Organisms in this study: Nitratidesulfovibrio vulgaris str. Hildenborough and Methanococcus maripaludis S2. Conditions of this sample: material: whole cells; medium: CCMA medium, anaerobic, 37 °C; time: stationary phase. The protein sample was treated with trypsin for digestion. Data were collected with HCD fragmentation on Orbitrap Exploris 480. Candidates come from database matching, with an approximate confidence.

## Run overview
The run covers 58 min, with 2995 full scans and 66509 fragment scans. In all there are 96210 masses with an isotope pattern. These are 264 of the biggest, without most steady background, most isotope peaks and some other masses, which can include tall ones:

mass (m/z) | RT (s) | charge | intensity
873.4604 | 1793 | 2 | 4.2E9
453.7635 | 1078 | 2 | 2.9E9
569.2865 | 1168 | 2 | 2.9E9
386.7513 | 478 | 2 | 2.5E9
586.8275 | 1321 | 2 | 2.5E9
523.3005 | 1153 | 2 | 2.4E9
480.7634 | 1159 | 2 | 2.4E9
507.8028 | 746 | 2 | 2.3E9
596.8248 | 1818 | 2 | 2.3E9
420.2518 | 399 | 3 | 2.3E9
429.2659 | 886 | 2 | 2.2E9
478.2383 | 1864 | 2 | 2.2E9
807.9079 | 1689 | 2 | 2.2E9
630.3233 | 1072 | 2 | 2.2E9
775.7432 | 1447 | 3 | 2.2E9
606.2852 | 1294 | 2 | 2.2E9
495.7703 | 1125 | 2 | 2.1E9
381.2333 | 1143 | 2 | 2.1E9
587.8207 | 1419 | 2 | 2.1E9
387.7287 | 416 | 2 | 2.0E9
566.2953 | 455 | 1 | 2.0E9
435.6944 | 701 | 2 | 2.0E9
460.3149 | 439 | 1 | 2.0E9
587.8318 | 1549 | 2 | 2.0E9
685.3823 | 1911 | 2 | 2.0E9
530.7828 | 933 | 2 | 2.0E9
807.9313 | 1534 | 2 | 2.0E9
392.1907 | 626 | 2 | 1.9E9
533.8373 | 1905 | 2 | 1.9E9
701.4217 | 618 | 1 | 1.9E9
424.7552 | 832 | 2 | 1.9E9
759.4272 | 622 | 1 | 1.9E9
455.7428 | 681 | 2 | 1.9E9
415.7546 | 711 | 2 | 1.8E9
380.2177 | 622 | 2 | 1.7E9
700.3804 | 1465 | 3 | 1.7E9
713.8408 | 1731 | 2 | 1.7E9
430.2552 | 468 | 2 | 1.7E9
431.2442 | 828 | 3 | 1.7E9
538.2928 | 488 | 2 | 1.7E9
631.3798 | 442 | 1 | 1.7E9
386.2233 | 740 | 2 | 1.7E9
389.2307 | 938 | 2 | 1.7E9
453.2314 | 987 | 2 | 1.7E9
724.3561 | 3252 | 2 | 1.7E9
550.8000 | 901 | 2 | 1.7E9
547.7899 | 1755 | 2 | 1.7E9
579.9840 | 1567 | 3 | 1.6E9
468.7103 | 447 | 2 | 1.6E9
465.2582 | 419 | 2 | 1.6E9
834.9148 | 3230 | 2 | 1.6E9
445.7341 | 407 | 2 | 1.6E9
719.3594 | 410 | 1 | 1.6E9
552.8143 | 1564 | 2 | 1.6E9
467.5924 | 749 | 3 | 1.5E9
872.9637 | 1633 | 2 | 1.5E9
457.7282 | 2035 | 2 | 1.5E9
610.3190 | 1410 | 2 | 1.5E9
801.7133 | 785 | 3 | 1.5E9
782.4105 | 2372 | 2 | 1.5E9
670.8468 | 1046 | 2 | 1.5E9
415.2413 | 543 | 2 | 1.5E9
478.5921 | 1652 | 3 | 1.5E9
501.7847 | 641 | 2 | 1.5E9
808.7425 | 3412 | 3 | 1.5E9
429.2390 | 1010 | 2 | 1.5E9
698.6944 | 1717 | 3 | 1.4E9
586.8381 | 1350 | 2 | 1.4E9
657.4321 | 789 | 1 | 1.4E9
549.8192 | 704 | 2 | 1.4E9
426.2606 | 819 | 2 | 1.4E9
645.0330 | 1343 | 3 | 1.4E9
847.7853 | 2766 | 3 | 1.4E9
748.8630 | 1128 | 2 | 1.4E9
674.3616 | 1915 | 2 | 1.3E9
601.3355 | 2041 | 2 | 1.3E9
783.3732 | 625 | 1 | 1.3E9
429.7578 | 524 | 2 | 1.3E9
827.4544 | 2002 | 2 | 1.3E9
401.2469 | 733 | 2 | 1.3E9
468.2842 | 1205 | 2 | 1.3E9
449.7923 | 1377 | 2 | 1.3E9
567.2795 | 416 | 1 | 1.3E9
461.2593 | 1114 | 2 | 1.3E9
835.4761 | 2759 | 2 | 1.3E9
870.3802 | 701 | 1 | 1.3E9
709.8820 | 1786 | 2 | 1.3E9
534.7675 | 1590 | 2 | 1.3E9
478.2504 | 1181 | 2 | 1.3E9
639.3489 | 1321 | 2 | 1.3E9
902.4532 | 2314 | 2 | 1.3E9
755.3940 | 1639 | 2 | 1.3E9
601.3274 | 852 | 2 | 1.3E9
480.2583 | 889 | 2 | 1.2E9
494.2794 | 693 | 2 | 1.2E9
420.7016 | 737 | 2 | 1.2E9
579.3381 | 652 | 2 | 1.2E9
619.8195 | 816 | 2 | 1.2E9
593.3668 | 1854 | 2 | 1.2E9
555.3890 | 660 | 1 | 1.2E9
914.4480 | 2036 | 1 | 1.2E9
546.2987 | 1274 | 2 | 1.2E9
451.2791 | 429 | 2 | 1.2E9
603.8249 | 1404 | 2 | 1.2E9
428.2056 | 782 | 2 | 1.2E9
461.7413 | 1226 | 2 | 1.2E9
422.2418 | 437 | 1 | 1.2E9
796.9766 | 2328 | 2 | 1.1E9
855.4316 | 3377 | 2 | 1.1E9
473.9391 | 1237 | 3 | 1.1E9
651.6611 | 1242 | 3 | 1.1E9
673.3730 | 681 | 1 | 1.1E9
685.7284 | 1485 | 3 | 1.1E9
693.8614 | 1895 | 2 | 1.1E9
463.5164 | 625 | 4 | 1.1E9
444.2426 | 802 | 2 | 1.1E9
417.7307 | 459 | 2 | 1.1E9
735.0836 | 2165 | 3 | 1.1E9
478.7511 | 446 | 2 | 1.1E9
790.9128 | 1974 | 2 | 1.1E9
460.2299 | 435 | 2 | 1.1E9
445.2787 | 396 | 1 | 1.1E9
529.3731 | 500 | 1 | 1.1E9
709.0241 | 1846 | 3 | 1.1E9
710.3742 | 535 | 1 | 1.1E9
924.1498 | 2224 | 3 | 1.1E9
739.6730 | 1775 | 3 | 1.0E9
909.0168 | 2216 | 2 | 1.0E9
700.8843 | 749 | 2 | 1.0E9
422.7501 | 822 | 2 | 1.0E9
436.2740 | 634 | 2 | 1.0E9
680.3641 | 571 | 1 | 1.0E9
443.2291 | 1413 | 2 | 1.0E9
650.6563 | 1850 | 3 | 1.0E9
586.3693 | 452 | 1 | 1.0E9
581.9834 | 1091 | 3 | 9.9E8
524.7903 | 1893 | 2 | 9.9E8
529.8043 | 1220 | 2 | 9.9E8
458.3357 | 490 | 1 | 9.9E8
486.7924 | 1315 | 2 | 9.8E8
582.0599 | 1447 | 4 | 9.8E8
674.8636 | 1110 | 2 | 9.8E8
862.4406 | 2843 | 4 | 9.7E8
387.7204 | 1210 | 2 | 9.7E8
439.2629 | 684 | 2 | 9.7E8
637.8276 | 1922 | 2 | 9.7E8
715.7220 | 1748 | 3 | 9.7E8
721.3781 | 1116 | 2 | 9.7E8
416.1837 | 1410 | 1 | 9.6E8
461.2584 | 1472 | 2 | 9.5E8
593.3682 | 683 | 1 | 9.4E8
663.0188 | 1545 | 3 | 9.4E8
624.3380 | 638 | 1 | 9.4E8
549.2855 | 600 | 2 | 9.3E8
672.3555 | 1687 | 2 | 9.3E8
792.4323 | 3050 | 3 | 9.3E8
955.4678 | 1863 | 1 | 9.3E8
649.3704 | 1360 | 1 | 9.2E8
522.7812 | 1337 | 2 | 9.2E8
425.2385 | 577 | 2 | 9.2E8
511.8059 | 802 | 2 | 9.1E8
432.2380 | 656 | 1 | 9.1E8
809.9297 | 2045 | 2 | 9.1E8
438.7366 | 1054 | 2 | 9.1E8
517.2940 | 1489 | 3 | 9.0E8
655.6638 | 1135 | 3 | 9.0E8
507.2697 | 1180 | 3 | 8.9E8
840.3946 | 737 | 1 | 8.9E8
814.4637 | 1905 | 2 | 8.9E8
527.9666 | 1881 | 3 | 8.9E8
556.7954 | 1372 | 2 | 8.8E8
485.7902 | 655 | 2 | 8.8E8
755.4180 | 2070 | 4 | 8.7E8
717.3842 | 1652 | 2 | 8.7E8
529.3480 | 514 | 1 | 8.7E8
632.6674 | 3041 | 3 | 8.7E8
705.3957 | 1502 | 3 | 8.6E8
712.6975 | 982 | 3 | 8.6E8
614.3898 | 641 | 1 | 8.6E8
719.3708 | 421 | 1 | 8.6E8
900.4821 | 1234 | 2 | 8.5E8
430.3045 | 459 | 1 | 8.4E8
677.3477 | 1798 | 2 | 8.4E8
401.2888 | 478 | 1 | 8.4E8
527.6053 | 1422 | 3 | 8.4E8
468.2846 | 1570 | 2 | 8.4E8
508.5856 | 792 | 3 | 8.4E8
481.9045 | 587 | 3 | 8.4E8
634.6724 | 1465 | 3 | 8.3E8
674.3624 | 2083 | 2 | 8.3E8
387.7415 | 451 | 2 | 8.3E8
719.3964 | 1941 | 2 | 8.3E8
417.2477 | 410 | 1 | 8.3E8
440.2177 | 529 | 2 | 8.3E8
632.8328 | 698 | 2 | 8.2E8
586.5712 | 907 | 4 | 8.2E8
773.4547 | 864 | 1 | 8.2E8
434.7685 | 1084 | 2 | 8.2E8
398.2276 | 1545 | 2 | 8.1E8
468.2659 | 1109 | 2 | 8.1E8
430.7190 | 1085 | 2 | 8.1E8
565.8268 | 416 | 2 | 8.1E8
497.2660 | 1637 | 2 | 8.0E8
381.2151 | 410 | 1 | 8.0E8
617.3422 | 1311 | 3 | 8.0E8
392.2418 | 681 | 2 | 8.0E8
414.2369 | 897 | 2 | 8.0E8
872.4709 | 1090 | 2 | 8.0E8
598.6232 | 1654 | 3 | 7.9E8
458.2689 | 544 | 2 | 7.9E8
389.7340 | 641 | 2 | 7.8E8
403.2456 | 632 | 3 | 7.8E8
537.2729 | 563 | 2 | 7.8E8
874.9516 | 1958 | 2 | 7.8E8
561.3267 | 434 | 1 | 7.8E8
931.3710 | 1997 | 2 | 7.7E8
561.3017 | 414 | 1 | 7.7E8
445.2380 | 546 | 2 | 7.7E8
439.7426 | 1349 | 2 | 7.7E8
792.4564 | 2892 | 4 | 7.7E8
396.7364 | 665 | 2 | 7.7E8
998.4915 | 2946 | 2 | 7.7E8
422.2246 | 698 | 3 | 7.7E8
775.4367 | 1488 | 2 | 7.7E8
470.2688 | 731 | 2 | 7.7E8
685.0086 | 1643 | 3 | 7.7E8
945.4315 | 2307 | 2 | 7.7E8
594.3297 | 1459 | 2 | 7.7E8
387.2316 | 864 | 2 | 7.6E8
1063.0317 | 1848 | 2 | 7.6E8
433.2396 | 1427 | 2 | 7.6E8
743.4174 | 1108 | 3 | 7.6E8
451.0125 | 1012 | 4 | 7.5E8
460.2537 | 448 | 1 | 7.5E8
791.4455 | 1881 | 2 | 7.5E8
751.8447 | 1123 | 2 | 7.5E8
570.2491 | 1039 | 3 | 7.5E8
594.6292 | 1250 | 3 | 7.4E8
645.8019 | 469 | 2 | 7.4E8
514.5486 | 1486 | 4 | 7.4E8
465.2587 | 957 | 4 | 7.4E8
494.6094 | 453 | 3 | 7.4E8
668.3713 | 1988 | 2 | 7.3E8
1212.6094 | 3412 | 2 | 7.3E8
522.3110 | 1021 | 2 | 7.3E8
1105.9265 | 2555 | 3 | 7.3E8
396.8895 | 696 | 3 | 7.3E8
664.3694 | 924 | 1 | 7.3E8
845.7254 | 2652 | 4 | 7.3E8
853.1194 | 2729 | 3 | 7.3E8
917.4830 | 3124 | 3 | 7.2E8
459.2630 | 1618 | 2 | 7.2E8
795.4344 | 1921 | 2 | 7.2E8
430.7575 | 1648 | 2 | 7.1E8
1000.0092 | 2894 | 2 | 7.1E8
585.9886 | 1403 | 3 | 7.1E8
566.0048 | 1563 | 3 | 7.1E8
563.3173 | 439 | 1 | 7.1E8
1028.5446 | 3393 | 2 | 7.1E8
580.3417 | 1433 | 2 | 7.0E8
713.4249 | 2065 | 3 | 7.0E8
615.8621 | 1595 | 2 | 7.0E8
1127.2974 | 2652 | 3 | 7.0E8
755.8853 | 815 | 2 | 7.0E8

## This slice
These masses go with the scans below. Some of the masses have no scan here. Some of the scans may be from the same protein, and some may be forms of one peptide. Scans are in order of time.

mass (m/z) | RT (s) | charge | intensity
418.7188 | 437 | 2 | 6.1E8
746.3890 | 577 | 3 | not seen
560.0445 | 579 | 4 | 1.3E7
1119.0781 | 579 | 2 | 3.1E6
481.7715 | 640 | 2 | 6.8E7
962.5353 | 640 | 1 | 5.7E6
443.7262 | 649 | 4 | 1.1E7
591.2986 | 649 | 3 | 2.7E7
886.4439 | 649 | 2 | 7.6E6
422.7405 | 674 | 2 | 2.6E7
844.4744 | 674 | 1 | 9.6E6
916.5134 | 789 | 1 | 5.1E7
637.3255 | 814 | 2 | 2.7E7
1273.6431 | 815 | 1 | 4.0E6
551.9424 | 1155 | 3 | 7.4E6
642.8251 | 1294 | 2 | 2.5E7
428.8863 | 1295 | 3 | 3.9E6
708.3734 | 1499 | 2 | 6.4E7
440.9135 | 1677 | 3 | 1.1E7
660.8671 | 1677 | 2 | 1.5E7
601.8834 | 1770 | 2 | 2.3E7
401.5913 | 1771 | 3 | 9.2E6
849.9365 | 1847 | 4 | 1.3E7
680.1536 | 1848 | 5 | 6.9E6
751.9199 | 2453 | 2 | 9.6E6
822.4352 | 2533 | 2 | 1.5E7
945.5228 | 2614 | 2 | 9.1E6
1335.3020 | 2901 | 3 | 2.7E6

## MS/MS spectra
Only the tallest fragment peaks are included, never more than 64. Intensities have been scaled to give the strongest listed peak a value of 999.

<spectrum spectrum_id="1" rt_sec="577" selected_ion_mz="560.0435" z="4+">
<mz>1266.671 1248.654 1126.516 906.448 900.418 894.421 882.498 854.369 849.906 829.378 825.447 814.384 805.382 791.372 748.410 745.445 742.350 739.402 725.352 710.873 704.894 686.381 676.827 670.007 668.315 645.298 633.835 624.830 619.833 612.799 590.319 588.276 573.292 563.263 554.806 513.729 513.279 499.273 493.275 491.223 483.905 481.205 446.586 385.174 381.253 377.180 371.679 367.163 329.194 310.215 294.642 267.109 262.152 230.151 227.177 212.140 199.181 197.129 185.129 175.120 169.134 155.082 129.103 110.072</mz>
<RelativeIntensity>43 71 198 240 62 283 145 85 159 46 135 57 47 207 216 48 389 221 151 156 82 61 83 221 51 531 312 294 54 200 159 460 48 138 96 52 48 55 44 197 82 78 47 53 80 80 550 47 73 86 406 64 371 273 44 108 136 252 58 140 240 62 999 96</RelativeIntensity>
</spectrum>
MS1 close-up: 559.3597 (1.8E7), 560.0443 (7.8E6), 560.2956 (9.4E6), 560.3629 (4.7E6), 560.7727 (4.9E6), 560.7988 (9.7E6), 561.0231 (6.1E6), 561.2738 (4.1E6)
Annotation: 175.12 y1; 262.15 y2; 377.18 y3; 491.22 y4; 588.28 y5; 294.64 y5^2; 645.30 y6; 742.35 y7; 371.68 y7^2; 829.38 y8; 900.42 y9; 1126.52 y11; 814.38 y15^2; 849.91 y16^2; 906.45 y17^2; 670.01 y19^3; 230.15 b2; 446.59 b12^3; 704.89 b13^2; 748.41 b14^2; 499.27 b14^3; 825.45 b16^2; 805.38 y15-H2O^2; 212.14 b2-H2O; 739.40 b14-H2O^2; 155.08 int. PG; 169.13 int. PV-CO; 185.13 int. IA; 197.13 int. PV; 310.22 int. PVI; 381.25 int. PVIA; 385.17 int. PEAS; 481.21 int. PGPND; 110.07 immonium H
Proposed peptide: TKPVIAVQHHPEASPGPNDSR
Estimated confidence: secure
Protein: Carbamoyl phosphate synthase small chain (carA, Q726J4, Nitratidesulfovibrio vulgaris)

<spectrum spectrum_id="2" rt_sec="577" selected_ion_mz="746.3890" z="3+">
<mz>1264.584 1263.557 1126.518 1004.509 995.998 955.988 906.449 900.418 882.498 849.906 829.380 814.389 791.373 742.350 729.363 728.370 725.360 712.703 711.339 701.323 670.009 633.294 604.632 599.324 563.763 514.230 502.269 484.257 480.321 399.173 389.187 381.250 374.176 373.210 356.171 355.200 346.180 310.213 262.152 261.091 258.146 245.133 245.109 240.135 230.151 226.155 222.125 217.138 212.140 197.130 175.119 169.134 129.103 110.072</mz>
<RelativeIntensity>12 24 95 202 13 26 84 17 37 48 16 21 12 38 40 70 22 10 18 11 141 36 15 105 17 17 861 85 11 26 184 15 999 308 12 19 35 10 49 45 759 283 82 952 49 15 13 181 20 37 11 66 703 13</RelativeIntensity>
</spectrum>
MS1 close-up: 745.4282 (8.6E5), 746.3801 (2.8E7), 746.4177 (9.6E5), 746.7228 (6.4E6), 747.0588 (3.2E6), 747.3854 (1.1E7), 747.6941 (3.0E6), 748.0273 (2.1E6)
The same neutral mass as scan 1, in a different charge state and at about the same time. Shared peaks include scan 1's y7, y8, y9, y11, y15^2, y16^2, y17^2 and y19^3.
Annotation: 175.12 y1; 262.15 y2; 742.35 y7; 829.38 y8; 900.42 y9; 1126.52 y11; 563.76 y11^2; 814.39 y15^2; 849.91 y16^2; 906.45 y17^2; 955.99 y18^2; 1004.51 y19^2; 670.01 y19^3; 712.70 y20^3; 230.15 b2; 996.00 y19-NH3^2; 212.14 b2-H2O; 110.07 immonium H
Proposed peptide: TKPVIAVQHHPEASPGPNDSR
Estimated confidence: probable
Protein: Carbamoyl phosphate synthase small chain (carA, Q726J4, Nitratidesulfovibrio vulgaris)

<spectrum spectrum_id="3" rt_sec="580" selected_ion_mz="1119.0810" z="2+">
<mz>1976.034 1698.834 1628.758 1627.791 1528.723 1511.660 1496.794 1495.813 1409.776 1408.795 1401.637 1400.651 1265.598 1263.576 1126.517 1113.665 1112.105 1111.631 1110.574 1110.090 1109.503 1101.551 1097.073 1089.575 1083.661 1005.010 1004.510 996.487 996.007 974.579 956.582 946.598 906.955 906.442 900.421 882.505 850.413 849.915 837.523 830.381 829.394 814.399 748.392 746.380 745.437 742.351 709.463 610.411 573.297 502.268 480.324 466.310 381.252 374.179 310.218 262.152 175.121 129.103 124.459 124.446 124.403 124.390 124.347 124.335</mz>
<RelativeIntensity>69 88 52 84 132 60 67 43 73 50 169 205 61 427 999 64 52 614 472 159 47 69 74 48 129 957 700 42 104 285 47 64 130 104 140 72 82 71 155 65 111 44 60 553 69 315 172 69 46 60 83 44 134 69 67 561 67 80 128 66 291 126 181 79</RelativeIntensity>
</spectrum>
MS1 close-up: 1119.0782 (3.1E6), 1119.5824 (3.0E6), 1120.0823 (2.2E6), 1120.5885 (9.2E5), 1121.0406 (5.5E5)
The same neutral mass as scan 2, in a different charge state and at about the same time. Shared peaks include that scan's y2, y7, y8, y9, y11, y16^2, y17^2 and y19^2.
Annotation: 175.12 y1; 262.15 y2; 742.35 y7; 829.39 y8; 900.42 y9; 1126.52 y11; 1263.58 y12; 1400.65 y13; 849.92 y16^2; 906.44 y17^2; 1004.51 y19^2; 709.46 b7; 837.52 b8; 974.58 b9; 1111.63 b10; 1408.80 b13; 1495.81 b14; 748.39 b14^2; 1976.03 b19; 1109.50 y11-NH3; 1511.66 y14-NH3; 996.01 y19-NH3^2; 956.58 b9-H2O; 1110.09 precursor-H2O^2; 1110.57 precursor-NH3^2; 381.25 int. PVIA; 480.32 int. PVIAV; 850.41 y16^2 13C; 1005.01 y19^2 13C
Proposed peptide: TKPVIAVQHHPEASPGPNDSR
Estimated confidence: secure
Protein: Carbamoyl phosphate synthase small chain (carA, Q726J4, Nitratidesulfovibrio vulgaris)

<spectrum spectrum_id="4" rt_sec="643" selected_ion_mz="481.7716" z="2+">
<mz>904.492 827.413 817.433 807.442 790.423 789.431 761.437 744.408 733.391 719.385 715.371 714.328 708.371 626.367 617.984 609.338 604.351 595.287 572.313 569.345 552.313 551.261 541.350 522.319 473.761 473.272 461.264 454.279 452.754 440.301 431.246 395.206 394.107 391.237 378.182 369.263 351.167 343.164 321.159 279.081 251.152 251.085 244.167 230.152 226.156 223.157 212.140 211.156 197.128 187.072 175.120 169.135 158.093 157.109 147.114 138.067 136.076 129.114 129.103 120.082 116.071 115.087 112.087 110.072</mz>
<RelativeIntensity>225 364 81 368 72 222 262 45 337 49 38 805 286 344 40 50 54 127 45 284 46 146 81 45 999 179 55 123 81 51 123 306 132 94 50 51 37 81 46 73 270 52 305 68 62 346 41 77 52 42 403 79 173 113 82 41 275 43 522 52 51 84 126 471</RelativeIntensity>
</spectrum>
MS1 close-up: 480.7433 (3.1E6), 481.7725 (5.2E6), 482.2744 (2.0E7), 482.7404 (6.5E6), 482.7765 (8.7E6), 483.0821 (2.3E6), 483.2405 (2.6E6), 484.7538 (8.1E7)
Annotation: 147.11 y1; 244.17 y2; 391.24 y3; 604.35 y5; 733.39 y6; 431.25 y7^2; 230.15 b2; 572.31 b5; 719.39 b6; 129.10 y1-H2O; 226.16 y2-H2O; 473.27 y4-NH3; 715.37 y6-H2O; 212.14 b2-H2O; 120.08 immonium F
Proposed peptide: TKENVFPK
Estimated confidence: probable
Protein: F420-non-reducing hydrogenase subunit (vhuG, Q6LWL4, Methanococcus maripaludis)

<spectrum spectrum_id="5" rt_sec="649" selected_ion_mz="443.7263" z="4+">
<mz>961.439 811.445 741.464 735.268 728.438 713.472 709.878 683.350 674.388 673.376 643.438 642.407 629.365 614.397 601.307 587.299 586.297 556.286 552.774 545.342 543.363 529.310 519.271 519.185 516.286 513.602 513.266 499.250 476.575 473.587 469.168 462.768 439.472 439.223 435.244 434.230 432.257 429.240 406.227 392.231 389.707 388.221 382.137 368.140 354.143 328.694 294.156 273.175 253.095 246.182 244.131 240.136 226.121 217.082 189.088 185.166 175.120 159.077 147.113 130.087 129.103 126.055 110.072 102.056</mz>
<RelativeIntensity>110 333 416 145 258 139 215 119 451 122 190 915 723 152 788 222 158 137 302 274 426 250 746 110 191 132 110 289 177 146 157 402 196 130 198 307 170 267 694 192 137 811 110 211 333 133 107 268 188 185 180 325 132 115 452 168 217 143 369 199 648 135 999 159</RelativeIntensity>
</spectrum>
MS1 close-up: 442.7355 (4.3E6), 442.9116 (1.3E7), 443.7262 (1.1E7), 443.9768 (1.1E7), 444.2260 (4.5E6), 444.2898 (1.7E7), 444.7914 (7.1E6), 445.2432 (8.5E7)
Annotation: 147.11 y1; 432.26 y3; 545.34 y4; 273.18 y4^2; 674.39 y5; 811.45 y6; 406.23 y6^2; 462.77 y7^2; 392.23 y9^3; 435.24 y10^3; 709.88 y11^2; 473.59 y11^3; 519.27 y12^3; 389.71 y12^4; 217.08 b2; 354.14 b3; 469.17 b4; 735.27 b6; 368.14 b6^2; 961.44 b8; 129.10 y1-H2O; 130.09 y1-NH3; 328.69 y5-H2O^2; 189.09 a2; 439.22 precursor-H2O^4; 439.47 precursor-NH3^4; 253.10 int. HD; 382.14 int. EHD; 102.06 immonium E; 110.07 immonium H
Proposed peptide: SEHDEHLIHEIREK
Estimated confidence: secure
Protein: F420-non-reducing hydrogenase subunit (vhuG, Q6LWL4, Methanococcus maripaludis)

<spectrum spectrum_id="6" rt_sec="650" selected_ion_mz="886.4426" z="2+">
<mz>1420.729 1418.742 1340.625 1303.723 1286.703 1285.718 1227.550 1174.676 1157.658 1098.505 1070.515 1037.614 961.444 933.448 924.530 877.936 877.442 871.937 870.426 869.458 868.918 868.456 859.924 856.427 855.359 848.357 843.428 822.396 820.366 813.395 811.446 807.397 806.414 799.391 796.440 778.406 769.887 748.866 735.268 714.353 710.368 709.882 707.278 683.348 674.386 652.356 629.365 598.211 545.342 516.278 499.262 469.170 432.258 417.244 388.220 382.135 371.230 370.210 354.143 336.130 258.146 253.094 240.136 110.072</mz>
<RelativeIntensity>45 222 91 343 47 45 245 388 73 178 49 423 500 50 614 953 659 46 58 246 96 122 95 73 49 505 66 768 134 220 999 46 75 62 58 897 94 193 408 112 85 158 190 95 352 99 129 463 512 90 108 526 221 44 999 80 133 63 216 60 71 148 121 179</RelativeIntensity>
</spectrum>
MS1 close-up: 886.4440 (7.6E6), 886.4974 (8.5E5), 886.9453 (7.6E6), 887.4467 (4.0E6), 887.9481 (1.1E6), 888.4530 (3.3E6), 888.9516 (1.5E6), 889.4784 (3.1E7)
Same neutral mass as scan 5, in a different charge state and at about the same time. Recurring here: that scan's b4, b6, b8, y3, y4, y5, y6 and y11^2.
Annotation: 432.26 y3; 545.34 y4; 674.39 y5; 811.45 y6; 924.53 y7; 1037.61 y8; 1174.68 y9; 1303.72 y10; 652.36 y10^2; 1418.74 y11; 709.88 y11^2; 778.41 y12^2; 354.14 b3; 469.17 b4; 598.21 b5; 735.27 b6; 848.36 b7; 961.44 b8; 1098.51 b9; 1227.55 b10; 1340.63 b11; 748.87 b12^2; 813.40 b13^2; 258.15 y2-H2O; 1157.66 y9-NH3; 1285.72 y10-H2O; 1286.70 y10-NH3; 769.89 y12-NH3^2; 336.13 b3-H2O; 707.28 a6; 820.37 a7; 933.45 a8; 877.44 precursor-H2O^2; 877.94 precursor-NH3^2; 253.09 int. HD; 382.14 int. EHD; 110.07 immonium H
Proposed peptide: SEHDEHLIHEIREK
Estimated confidence: secure
Protein: F420-non-reducing hydrogenase subunit (vhuG, Q6LWL4, Methanococcus maripaludis)

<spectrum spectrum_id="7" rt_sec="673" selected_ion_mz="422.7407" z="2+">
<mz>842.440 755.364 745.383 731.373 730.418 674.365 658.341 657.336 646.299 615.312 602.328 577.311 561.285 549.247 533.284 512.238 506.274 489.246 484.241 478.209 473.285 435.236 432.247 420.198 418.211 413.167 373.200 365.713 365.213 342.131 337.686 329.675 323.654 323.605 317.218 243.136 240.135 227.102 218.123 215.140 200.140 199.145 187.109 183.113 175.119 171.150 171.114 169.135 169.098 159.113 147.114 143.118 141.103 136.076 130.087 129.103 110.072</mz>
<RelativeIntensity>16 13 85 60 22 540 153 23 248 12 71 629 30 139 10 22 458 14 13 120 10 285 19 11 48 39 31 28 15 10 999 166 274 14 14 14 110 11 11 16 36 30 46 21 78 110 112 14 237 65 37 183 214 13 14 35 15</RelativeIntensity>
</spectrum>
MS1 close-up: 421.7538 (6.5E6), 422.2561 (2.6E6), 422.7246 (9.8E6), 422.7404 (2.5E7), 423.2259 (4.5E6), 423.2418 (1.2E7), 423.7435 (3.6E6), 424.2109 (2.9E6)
Annotation: 175.12 y1; 435.24 y3; 506.27 y4; 577.31 y5; 674.37 y6; 337.69 y6^2; 373.20 y7^2; 171.11 b2; 418.21 y3-NH3; 489.25 y4-NH3; 657.34 y6-NH3; 143.12 a2; 141.10 int. AP-CO; 169.10 int. AP; 240.14 int. APA; 136.08 immonium Y
Proposed peptide: VAPAAPYR
Estimated confidence: secure
Protein: Carbamoyl phosphate synthase small chain (carA, Q726J4, Nitratidesulfovibrio vulgaris)

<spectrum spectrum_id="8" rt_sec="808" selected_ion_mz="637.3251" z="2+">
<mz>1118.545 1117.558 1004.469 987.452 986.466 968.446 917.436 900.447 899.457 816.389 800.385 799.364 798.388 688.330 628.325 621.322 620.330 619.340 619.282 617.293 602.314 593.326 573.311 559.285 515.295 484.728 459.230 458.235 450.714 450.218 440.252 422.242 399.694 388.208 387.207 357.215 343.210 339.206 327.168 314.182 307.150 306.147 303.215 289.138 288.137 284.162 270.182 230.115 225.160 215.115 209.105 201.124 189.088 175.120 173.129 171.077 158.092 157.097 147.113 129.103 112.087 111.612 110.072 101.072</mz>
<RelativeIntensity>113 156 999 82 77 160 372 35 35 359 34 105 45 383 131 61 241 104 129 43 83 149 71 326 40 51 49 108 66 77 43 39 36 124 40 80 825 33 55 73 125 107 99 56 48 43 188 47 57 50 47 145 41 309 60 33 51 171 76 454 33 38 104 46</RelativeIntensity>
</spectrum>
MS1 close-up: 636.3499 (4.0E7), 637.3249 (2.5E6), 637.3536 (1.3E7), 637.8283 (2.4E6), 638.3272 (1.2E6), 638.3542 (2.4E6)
Annotation: 175.12 y1; 343.21 y3; 458.24 y4; 559.29 y5; 688.33 y6; 816.39 y7; 917.44 y8; 1004.47 y9; 1117.56 y10; 157.10 b2; 270.18 b3; 357.22 b4; 158.09 y1-NH3; 799.36 y7-NH3; 399.69 y7-H2O^2; 450.22 y8-H2O^2; 986.47 y9-H2O; 339.21 b4-H2O; 440.25 b5-H2O; 129.10 a2; 628.33 precursor-H2O^2; 171.08 int. ST-H2O; 173.13 int. IS-CO; 189.09 int. ST; 201.12 int. IS; 230.12 int. TQ; 101.07 immonium Q; 112.09 immonium R-NH3
Proposed peptide: GVISTQETDPAR
Estimated confidence: secure
Protein: Carbamoyl phosphate synthase small chain (carA, Q726J4, Nitratidesulfovibrio vulgaris)

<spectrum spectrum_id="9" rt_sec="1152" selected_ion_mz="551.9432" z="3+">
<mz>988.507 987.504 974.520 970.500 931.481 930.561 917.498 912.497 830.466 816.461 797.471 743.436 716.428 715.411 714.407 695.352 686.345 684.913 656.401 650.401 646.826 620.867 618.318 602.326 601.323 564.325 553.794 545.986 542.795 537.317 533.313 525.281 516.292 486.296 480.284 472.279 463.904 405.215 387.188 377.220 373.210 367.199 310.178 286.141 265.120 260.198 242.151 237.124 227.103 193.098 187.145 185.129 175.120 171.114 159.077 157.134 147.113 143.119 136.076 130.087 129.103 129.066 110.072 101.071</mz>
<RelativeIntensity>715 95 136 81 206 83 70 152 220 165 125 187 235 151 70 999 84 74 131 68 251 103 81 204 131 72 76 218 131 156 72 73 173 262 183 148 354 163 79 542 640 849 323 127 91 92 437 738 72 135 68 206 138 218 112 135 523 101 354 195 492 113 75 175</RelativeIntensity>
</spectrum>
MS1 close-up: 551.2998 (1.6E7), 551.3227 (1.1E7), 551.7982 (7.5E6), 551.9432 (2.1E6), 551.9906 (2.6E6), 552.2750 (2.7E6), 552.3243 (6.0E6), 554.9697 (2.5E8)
Annotation: 175.12 y1; 537.32 y4; 650.40 y5; 797.47 y6; 912.50 y7; 525.28 y8^2; 553.79 y9^2; 618.32 y10^2; 646.83 y11^2; 695.35 y12^2; 463.90 y12^3; 265.12 b2; 686.35 y12-H2O^2; 237.12 a2; 110.07 immonium H; 136.08 immonium Y
Proposed peptide: TYPGEGHDFLYAKR
Estimated confidence: secure
Protein: Glyoxalase family protein (DVU_3079, Q726M7, Nitratidesulfovibrio vulgaris)
Probable co-eluting peptide: IGDTIEVPEK, charge 2, m/z 550.80; its peaks: 147.11 y1; 171.11 b2; 286.14 b3; 373.21 y3; 387.19 b4; 472.28 y4; 601.32 y5; 714.41 y6; 987.50 y9

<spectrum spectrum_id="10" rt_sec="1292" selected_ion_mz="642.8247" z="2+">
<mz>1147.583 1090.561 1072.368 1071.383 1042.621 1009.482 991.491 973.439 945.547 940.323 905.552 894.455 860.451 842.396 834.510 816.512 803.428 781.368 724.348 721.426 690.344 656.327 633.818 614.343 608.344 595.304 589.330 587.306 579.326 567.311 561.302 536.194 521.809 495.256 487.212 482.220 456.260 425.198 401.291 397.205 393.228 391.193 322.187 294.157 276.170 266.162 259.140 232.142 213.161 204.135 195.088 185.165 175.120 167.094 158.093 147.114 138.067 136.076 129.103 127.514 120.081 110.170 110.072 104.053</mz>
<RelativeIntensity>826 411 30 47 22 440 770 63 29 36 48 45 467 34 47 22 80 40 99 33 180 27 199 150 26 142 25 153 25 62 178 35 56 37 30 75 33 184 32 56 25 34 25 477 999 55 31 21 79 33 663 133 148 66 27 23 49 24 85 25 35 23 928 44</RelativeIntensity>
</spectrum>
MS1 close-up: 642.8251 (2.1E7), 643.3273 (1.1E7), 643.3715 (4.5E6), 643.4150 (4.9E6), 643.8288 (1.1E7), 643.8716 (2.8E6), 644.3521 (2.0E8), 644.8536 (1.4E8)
Annotation: 175.12 y1; 276.17 y2; 391.19 y3; 561.30 y5; 690.34 y6; 803.43 y7; 860.45 y8; 991.49 y9; 1090.56 y10; 1147.58 y11; 195.09 b2; 294.16 b3; 425.20 b4; 482.22 b5; 595.30 b6; 724.35 b7; 781.37 b8; 894.46 b9; 1009.48 b10; 158.09 y1-NH3; 259.14 y2-NH3; 167.09 a2; 266.16 a3; 397.21 a4; 567.31 a6; 633.82 precursor-H2O^2; 104.05 immonium M; 110.07 immonium H
Proposed peptide: HGVMGIEGIDTR
Estimated confidence: secure
Protein: Carbamoyl phosphate synthase small chain (carA, Q726J4, Nitratidesulfovibrio vulgaris)
Probable co-eluting peptide: KDHALLISGFGK, charge 2, m/z 643.37; its peaks: 147.11 y1; 204.14 y2; 495.26 y5; 608.34 y6; 721.43 y7; 834.51 y8; 905.55 y9

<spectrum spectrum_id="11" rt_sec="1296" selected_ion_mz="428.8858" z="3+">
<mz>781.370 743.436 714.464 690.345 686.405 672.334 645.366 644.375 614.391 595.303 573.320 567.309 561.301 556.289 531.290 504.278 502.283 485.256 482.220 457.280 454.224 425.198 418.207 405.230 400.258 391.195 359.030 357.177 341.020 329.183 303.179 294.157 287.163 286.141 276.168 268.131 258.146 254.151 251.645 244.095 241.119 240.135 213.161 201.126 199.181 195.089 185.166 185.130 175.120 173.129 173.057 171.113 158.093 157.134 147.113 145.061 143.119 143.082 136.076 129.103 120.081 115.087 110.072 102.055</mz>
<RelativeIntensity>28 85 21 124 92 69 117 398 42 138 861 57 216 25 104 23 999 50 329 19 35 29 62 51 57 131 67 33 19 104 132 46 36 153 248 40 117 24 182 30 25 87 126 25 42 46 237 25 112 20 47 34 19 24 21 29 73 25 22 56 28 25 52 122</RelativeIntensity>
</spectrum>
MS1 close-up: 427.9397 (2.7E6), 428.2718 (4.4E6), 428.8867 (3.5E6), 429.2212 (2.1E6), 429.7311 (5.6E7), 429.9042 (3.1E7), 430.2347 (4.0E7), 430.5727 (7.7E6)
The same neutral mass as scan 10, in a different charge state and at about the same time. The peaks in common include scan 10's b5, b6, b8, y1, y2, y3, y5 and y6.
Annotation: 175.12 y1; 276.17 y2; 391.20 y3; 504.28 y4; 561.30 y5; 690.35 y6; 195.09 b2; 294.16 b3; 425.20 b4; 482.22 b5; 595.30 b6; 781.37 b8; 158.09 y1-NH3; 672.33 y6-H2O; 454.22 a5; 567.31 a6; 286.14 int. GID; 357.18 int. GIEG; 102.06 immonium E; 110.07 immonium H
Proposed peptide: HGVMGIEGIDTR
Estimated confidence: secure
Protein: Carbamoyl phosphate synthase small chain (carA, Q726J4, Nitratidesulfovibrio vulgaris)

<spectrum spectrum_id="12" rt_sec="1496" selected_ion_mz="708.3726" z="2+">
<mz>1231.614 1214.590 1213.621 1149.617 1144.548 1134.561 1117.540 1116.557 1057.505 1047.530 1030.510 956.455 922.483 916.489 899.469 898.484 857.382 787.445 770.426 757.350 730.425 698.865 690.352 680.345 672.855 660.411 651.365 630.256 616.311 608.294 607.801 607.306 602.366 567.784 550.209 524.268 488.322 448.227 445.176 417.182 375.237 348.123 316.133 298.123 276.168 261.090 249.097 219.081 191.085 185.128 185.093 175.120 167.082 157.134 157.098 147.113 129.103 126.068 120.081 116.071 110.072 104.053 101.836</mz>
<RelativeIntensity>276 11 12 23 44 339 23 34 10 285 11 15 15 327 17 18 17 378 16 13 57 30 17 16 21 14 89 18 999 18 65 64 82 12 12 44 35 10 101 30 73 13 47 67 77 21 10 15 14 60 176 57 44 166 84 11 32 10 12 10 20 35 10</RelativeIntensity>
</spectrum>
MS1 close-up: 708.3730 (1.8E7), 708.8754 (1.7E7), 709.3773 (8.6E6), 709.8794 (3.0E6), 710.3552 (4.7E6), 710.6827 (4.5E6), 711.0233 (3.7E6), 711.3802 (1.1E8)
Annotation: 175.12 y1; 276.17 y2; 375.24 y3; 488.32 y4; 602.37 y5; 730.43 y6; 787.45 y7; 916.49 y8; 1047.53 y9; 524.27 y9^2; 1134.56 y10; 567.78 y10^2; 1231.61 y11; 616.31 y11^2; 672.86 y12^2; 185.13 b2; 770.43 y7-NH3; 898.48 y8-H2O; 899.47 y8-NH3; 1030.51 y9-NH3; 1116.56 y10-H2O; 1117.54 y10-NH3; 1214.59 y11-NH3; 607.31 y11-H2O^2; 607.80 y11-NH3^2; 157.13 a2; 157.10 int. PS-CO; 167.08 int. PS-H2O; 185.09 int. PS; 191.09 int. SM-CO; 219.08 int. SM; 261.09 int. ME; 298.12 int. PSM-H2O; 316.13 int. PSM; 348.12 int. SME; 445.18 int. PSME; 630.26 int. PSMEGQ; 104.05 immonium M
Proposed peptide: ALPSMEGQNLVTR
Estimated confidence: secure
Protein: Carbamoyl phosphate synthase small chain (carA, Q726J4, Nitratidesulfovibrio vulgaris)

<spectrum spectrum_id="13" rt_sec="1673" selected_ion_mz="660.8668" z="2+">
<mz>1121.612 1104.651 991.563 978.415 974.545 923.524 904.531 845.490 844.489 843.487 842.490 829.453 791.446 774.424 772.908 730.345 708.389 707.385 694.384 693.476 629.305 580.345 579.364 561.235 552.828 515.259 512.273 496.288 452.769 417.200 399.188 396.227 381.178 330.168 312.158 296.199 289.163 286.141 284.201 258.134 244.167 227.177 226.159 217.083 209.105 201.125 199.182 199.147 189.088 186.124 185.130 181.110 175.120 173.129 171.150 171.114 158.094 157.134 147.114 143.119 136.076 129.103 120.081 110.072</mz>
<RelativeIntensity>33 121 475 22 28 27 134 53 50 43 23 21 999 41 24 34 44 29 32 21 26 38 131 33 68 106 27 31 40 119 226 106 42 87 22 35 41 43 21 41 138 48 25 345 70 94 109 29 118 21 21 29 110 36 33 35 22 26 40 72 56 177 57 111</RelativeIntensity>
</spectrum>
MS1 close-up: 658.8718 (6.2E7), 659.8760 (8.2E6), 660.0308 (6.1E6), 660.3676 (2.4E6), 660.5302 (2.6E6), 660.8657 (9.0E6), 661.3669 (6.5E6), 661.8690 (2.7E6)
Annotation: 175.12 y1; 579.36 y4; 791.45 y6; 396.23 y6^2; 904.53 y7; 452.77 y7^2; 991.56 y8; 496.29 y8^2; 1104.65 y9; 552.83 y9^2; 217.08 b2; 330.17 b3; 417.20 b4; 158.09 y1-NH3; 774.42 y6-NH3; 974.55 y8-NH3; 312.16 b3-H2O; 399.19 b4-H2O; 512.27 b5-H2O; 189.09 a2; 173.13 int. IS-CO; 201.13 int. IS; 136.08 immonium Y
Proposed peptide: SEISLPDYLKR
Estimated confidence: secure
Protein: Carbamoyl phosphate synthase small chain (carA, Q726J4, Nitratidesulfovibrio vulgaris)

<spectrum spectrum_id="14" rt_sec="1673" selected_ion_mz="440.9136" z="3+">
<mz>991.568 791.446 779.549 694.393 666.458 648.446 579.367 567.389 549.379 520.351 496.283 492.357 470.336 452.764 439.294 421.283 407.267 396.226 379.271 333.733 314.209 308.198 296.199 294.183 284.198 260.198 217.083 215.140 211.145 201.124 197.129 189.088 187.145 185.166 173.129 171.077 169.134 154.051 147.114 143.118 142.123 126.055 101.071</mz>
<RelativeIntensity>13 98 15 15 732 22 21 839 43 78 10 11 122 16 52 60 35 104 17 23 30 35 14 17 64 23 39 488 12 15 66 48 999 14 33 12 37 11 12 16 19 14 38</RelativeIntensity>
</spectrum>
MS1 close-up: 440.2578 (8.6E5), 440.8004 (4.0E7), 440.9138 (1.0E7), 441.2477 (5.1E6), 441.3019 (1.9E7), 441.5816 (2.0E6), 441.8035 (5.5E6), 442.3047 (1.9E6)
Same neutral mass as scan 13, in a different charge state and at about the same time. Recurring here: scan 13's b2, y4, y6, y6^2, y7^2, y8 and y8^2.
Annotation: 579.37 y4; 694.39 y5; 791.45 y6; 396.23 y6^2; 452.76 y7^2; 991.57 y8; 496.28 y8^2; 217.08 b2; 189.09 a2
Proposed peptide: SEISLPDYLKR
Estimated confidence: probable
Protein: Carbamoyl phosphate synthase small chain (carA, Q726J4, Nitratidesulfovibrio vulgaris)
Probable co-eluting peptide: TIVPPILK, charge 2, m/z 440.80; its peaks: 147.11 y1; 215.14 b2; 260.20 y2; 314.21 b3; 470.34 y4; 567.39 y5; 666.46 y6

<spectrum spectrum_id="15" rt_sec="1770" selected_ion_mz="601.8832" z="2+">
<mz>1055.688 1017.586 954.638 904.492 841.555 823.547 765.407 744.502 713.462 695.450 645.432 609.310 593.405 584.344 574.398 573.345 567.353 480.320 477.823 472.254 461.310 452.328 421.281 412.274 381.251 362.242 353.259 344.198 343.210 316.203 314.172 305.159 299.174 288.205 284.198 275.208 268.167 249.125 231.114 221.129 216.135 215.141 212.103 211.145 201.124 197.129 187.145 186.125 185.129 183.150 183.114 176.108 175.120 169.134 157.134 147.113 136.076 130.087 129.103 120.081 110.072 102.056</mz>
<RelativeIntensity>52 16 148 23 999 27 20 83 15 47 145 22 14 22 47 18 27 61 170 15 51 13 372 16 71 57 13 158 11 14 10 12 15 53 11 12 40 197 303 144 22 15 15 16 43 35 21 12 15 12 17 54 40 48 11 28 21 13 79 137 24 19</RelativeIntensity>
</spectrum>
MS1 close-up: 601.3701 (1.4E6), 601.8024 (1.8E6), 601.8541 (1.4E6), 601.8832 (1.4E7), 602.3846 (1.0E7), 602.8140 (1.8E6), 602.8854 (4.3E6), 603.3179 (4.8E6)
Annotation: 147.11 y1; 275.21 y2; 362.24 y3; 461.31 y4; 574.40 y5; 645.43 y6; 744.50 y7; 841.56 y8; 421.28 y8^2; 954.64 y9; 477.82 y9^2; 1055.69 y10; 249.13 b2; 129.10 y1-H2O; 130.09 y1-NH3; 823.55 y8-H2O; 412.27 y8-H2O^2; 231.11 b2-H2O; 344.20 b3-H2O; 221.13 a2; 157.13 int. AL-CO; 169.13 int. PV-CO; 183.15 int. LP-CO; 185.13 int. AL; 187.15 int. TL-CO; 197.13 int. PV; 211.15 int. LP; 215.14 int. TL; 216.14 int. SK; 268.17 int. PVA; 284.20 int. VAL; 381.25 int. LPVA; 480.32 int. PVALV; 567.35 int. PVALVS; 120.08 immonium F
Proposed peptide: FTLPVALVSKK
Estimated confidence: secure
Protein: F420-non-reducing hydrogenase subunit (vhuG, Q6LWL4, Methanococcus maripaludis)

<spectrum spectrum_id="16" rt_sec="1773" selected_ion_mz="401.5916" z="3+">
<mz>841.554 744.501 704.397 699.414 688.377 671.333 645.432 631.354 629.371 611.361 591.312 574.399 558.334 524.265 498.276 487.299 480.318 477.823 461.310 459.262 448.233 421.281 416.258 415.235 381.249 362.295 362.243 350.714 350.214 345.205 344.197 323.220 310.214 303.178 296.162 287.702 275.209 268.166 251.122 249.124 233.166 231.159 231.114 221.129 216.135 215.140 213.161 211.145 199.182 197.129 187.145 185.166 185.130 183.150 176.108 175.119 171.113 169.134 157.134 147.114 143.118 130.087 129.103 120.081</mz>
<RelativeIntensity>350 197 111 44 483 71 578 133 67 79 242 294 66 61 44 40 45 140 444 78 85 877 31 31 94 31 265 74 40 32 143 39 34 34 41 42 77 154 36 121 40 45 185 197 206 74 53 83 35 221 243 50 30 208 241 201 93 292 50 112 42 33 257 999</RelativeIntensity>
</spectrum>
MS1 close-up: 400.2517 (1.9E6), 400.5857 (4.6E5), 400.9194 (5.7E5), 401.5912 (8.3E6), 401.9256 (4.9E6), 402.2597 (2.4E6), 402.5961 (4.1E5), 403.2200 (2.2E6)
The same neutral mass as scan 15, in a different charge state and at about the same time. The peaks in common include that scan's y3, y4, y5, y6, y7, y8, y8^2 and y9^2.
Annotation: 147.11 y1; 275.21 y2; 362.24 y3; 461.31 y4; 231.16 y4^2; 574.40 y5; 287.70 y5^2; 645.43 y6; 323.22 y6^2; 744.50 y7; 841.55 y8; 421.28 y8^2; 477.82 y9^2; 249.12 b2; 459.26 b4; 558.33 b5; 629.37 b6; 129.10 y1-H2O; 130.09 y1-NH3; 231.11 b2-H2O; 344.20 b3-H2O; 611.36 b6-H2O; 221.13 a2; 143.12 int. VA-CO; 157.13 int. AL-CO; 169.13 int. PV-CO; 171.11 int. VA; 183.15 int. LP-CO; 185.13 int. AL; 185.17 int. LV-CO; 187.15 int. TL-CO; 197.13 int. PV; 211.15 int. LP; 213.16 int. LV; 215.14 int. TL; 216.14 int. SK; 268.17 int. PVA; 310.21 int. LPV; 381.25 int. LPVA; 480.32 int. PVALV; 120.08 immonium F
Proposed peptide: FTLPVALVSKK
Estimated confidence: secure
Protein: F420-non-reducing hydrogenase subunit (vhuG, Q6LWL4, Methanococcus maripaludis)

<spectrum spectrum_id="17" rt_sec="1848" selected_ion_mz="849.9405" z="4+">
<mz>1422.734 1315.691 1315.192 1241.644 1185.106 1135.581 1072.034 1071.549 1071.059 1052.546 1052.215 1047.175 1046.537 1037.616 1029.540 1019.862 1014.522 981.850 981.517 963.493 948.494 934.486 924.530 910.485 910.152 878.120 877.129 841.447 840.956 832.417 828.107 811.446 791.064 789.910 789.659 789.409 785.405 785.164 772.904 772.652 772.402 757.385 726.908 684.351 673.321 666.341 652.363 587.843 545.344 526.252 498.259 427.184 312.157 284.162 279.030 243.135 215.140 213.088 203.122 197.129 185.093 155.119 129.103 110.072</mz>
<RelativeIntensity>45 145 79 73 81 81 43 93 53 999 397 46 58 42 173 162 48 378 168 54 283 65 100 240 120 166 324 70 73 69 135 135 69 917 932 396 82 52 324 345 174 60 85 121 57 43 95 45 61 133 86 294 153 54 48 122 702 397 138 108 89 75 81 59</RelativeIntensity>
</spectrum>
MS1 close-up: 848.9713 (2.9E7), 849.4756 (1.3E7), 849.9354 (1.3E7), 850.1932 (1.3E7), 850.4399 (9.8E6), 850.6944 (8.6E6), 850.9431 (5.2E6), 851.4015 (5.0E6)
Against scan 6, the neutral mass is about 1624.86 Da heavier. Shared peaks include scan 6's y4, y6, y7, y8 and y10^2.
Annotation: 545.34 y4; 811.45 y6; 924.53 y7; 1037.62 y8; 587.84 y9^2; 652.36 y10^2; 1071.06 y18^2; 1135.58 y19^2; 757.39 y19^3; 1185.11 y20^2; 1241.64 y21^2; 828.11 y21^3; 1315.19 y22^2; 877.13 y22^3; 910.15 y23^3; 948.49 y24^3; 981.52 y25^3; 1019.86 y26^3; 1052.22 y27^3; 789.41 y27^4; 243.14 b2; 129.10 y1-H2O; 215.14 a2; 312.16 int. PDV; 427.18 int. PDVD; 526.25 int. PDVDV; 673.32 int. PDVDVF; 110.07 immonium H; 789.66 y27^4 13C; 789.91 y27^4 13C2; 910.49 y23^3 13C; 981.85 y25^3 13C; 1052.55 y27^3 13C; 1315.69 y22^2 13C
Proposed peptide: EIPDVDVFLVEGGVRSEHDEHLIHEIREK
Estimated confidence: secure
Protein: F420-non-reducing hydrogenase subunit (vhuG, Q6LWL4, Methanococcus maripaludis)

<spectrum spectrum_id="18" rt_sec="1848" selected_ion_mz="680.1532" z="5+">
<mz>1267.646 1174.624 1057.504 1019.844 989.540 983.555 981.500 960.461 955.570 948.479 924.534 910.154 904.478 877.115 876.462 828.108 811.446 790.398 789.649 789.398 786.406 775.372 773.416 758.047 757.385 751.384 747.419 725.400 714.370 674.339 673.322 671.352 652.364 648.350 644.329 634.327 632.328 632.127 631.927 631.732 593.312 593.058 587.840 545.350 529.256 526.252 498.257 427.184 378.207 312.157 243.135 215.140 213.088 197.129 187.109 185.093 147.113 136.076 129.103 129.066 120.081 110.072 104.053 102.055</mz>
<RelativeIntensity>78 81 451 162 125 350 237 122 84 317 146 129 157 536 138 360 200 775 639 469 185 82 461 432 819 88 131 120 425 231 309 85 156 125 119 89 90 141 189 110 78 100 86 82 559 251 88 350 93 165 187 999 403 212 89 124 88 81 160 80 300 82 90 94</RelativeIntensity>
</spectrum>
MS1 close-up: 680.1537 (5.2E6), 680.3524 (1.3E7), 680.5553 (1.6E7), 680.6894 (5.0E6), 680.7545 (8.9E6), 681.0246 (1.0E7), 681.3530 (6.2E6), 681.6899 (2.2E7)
The same neutral mass as scan 17, in a different charge state and at about the same time. Recurring here: that scan's y10^2, y19^3, y21^3, y22^3, y23^3, y24^3, y25^3 and y26^3.
Annotation: 147.11 y1; 545.35 y4; 811.45 y6; 924.53 y7; 587.84 y9^2; 652.36 y10^2; 714.37 y18^3; 757.39 y19^3; 790.40 y20^3; 828.11 y21^3; 877.12 y22^3; 910.15 y23^3; 948.48 y24^3; 981.50 y25^3; 1019.84 y26^3; 631.73 y27^5; 243.14 b2; 129.10 y1-H2O; 102.06 a1; 215.14 a2; 185.09 int. PD-CO; 213.09 int. PD; 312.16 int. PDV; 427.18 int. PDVD; 526.25 int. PDVDV; 673.32 int. PDVDVF; 110.07 immonium H; 120.08 immonium F; 631.93 y27^5 13C; 632.13 y27^5 13C2; 632.33 y27^5 13C3
Proposed peptide: EIPDVDVFLVEGGVRSEHDEHLIHEIREK
Estimated confidence: secure
Protein: F420-non-reducing hydrogenase subunit (vhuG, Q6LWL4, Methanococcus maripaludis)
Probable co-eluting peptide: RVMWTVPLPGQMGFHQR, charge 3, m/z 680.69; its peaks: 644.33 y5; 773.42 b6; 775.37 y6; 983.56 b8; 1057.50 y9; 1267.65 y11

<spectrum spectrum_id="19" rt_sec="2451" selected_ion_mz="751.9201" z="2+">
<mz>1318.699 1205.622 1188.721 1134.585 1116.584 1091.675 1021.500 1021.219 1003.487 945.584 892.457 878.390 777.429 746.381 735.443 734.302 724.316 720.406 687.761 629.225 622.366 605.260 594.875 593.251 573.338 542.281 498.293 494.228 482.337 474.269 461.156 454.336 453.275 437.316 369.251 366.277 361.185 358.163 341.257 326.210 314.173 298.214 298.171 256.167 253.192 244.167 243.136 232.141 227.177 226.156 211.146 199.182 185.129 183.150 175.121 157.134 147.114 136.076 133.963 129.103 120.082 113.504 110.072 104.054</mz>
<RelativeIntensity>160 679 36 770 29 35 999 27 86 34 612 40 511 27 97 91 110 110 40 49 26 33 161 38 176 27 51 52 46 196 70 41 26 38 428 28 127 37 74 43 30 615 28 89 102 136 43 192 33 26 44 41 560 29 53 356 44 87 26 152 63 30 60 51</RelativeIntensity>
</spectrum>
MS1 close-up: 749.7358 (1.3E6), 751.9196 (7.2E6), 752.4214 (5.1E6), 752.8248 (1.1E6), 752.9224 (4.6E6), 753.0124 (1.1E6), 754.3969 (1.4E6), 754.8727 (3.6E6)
Annotation: 175.12 y1; 232.14 y2; 361.19 y3; 474.27 y4; 573.34 y5; 720.41 y6; 777.43 y7; 892.46 y8; 1021.50 y9; 1134.59 y10; 1205.62 y11; 1318.70 y12; 185.13 b2; 298.21 b3; 369.25 b4; 482.34 b5; 1003.49 y9-H2O; 157.13 a2; 341.26 a4; 199.18 int. LL-CO; 227.18 int. LL; 243.14 int. LE; 314.17 int. ALE; 358.16 int. LED; 120.08 immonium F
Proposed peptide: ALLALEDGFVLEGR
Estimated confidence: secure
Protein: Carbamoyl phosphate synthase small chain (carA, Q726J4, Nitratidesulfovibrio vulgaris)

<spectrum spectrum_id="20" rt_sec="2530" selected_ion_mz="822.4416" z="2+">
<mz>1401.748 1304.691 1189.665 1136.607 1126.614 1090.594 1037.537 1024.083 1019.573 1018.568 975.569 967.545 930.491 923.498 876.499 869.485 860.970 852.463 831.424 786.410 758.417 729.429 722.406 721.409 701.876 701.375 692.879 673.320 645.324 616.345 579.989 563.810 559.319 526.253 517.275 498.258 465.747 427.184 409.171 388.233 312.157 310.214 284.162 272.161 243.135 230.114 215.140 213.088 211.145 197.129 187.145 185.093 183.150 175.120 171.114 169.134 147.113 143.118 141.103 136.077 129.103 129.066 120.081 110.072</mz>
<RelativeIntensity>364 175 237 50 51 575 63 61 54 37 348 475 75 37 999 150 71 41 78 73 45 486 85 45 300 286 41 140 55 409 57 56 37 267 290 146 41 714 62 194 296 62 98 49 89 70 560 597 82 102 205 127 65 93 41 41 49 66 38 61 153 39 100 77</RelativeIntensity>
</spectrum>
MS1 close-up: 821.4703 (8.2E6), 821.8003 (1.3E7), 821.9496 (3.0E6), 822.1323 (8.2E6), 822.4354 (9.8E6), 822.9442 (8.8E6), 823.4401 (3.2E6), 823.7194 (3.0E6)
Annotation: 175.12 y1; 388.23 y4; 517.28 y5; 616.35 y6; 729.43 y7; 876.50 y8; 975.57 y9; 1090.59 y10; 1189.67 y11; 1304.69 y12; 1401.75 y13; 701.38 y13^2; 243.14 b2; 215.14 a2; 183.15 int. IP-CO; 185.09 int. PD-CO; 211.15 int. IP; 213.09 int. PD; 312.16 int. PDV; 427.18 int. PDVD; 526.25 int. PDVDV; 673.32 int. PDVDVF; 120.08 immonium F; 701.88 y13^2 13C
Proposed peptide: EIPDVDVFLVEGGVR
Estimated confidence: secure
Protein: F420-non-reducing hydrogenase subunit (vhuG, Q6LWL4, Methanococcus maripaludis)

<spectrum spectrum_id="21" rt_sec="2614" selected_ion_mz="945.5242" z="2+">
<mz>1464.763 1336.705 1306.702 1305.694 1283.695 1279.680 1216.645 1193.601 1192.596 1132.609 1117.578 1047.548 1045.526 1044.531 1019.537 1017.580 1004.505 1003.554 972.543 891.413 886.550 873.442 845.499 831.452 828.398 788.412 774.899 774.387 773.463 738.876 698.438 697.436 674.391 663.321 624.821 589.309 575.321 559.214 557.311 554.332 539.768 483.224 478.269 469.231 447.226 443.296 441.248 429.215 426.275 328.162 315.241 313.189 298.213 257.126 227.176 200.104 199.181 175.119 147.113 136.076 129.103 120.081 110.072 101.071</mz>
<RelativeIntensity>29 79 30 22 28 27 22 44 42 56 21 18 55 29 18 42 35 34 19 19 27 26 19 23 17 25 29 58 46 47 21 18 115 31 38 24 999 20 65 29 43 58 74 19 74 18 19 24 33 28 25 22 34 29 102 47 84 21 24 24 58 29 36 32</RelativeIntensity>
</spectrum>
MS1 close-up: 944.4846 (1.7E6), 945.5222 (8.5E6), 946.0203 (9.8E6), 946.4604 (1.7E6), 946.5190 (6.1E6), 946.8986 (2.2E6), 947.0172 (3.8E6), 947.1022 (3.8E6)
Annotation: 147.11 y1; 478.27 y4; 575.32 y5; 674.39 y6; 773.46 y7; 886.55 y8; 1017.58 y9; 1132.61 y10; 1279.68 y11; 1336.71 y12; 1464.76 y13; 227.18 b2; 298.21 b3; 426.28 b4; 554.33 b5; 873.44 b8; 1004.51 b9; 1117.58 b10; 1216.65 b11; 129.10 y1-H2O; 557.31 y5-H2O; 788.41 y14-NH3^2; 199.18 a2; 200.10 int. AQ; 257.13 int. QQ; 313.19 int. LAQ; 328.16 int. AQQ; 429.22 int. PPSF; 441.25 int. LAQQ; 101.07 immonium Q; 120.08 immonium F
Proposed peptide: LLAQQGFDMLVVPPSFK
Estimated confidence: secure
Protein: Carbamoyl phosphate synthase small chain (carA, Q726J4, Nitratidesulfovibrio vulgaris)

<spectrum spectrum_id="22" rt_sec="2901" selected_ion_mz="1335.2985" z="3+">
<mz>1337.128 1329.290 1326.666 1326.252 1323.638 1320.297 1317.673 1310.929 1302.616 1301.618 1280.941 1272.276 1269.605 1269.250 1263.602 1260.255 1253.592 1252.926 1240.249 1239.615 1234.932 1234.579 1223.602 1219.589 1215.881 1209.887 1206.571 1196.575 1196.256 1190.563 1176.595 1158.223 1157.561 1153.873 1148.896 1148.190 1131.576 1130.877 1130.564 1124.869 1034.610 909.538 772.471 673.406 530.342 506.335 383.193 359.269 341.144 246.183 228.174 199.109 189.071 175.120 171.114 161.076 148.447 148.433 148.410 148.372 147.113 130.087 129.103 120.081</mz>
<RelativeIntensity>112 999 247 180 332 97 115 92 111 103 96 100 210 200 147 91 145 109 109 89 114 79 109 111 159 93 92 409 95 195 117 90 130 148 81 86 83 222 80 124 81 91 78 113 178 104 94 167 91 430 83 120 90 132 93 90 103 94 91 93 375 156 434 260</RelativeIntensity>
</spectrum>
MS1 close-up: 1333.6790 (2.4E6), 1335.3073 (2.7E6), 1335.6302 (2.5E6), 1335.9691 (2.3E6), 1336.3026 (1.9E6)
Annotation: -
Proposed peptide: no confident match

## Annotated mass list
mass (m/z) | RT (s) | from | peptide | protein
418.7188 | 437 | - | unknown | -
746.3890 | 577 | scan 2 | TKPVIAVQHHPEASPGPNDSR | carA
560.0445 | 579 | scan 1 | TKPVIAVQHHPEASPGPNDSR | carA
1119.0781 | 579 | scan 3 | TKPVIAVQHHPEASPGPNDSR | carA
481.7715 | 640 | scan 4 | TKENVFPK | vhuG
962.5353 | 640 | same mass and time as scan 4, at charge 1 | TKENVFPK | vhuG
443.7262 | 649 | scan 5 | SEHDEHLIHEIREK | vhuG
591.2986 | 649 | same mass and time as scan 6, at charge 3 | SEHDEHLIHEIREK | vhuG
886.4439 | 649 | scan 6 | SEHDEHLIHEIREK | vhuG
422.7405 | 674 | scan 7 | VAPAAPYR | carA
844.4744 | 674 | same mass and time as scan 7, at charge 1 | VAPAAPYR | carA
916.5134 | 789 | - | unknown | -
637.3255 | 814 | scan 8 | GVISTQETDPAR | carA
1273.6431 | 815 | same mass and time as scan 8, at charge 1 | GVISTQETDPAR | carA
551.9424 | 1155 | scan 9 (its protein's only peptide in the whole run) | TYPGEGHDFLYAKR | Glyoxalase family protein (Q726M7) (rests on one peptide)
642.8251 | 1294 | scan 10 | HGVMGIEGIDTR | carA
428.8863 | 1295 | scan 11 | HGVMGIEGIDTR | carA
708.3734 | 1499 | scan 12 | ALPSMEGQNLVTR | carA
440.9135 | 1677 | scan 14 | SEISLPDYLKR | carA
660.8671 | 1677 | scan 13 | SEISLPDYLKR | carA
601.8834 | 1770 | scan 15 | FTLPVALVSKK | vhuG
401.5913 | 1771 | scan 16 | FTLPVALVSKK | vhuG
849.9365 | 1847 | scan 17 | EIPDVDVFLVEGGVRSEHDEHLIHEIREK | vhuG
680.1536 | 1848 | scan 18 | EIPDVDVFLVEGGVRSEHDEHLIHEIREK | vhuG
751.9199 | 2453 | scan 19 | ALLALEDGFVLEGR | carA
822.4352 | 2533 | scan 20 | EIPDVDVFLVEGGVR | vhuG
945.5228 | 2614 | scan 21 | LLAQQGFDMLVVPPSFK | carA
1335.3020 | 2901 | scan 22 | unknown | -

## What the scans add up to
- Scans 1, 2, 3, 7, 8, 10, 11, 12, 13, 14, 19 and 21: 8 peptides of Carbamoyl phosphate synthase small chain (carA, Q726J4, Nitratidesulfovibrio vulgaris). These scans cover residues 3-16, 92-114, 128-139, 146-166, 205-221 and 339-359 of its 375 residues.
- Scans 4, 5, 6, 15, 16, 17, 18 and 20: 5 peptides of F420-non-reducing hydrogenase subunit (vhuG, Q6LWL4, Methanococcus maripaludis). These scans cover residues 49-77, 183-190 and 274-284 of its 288 residues.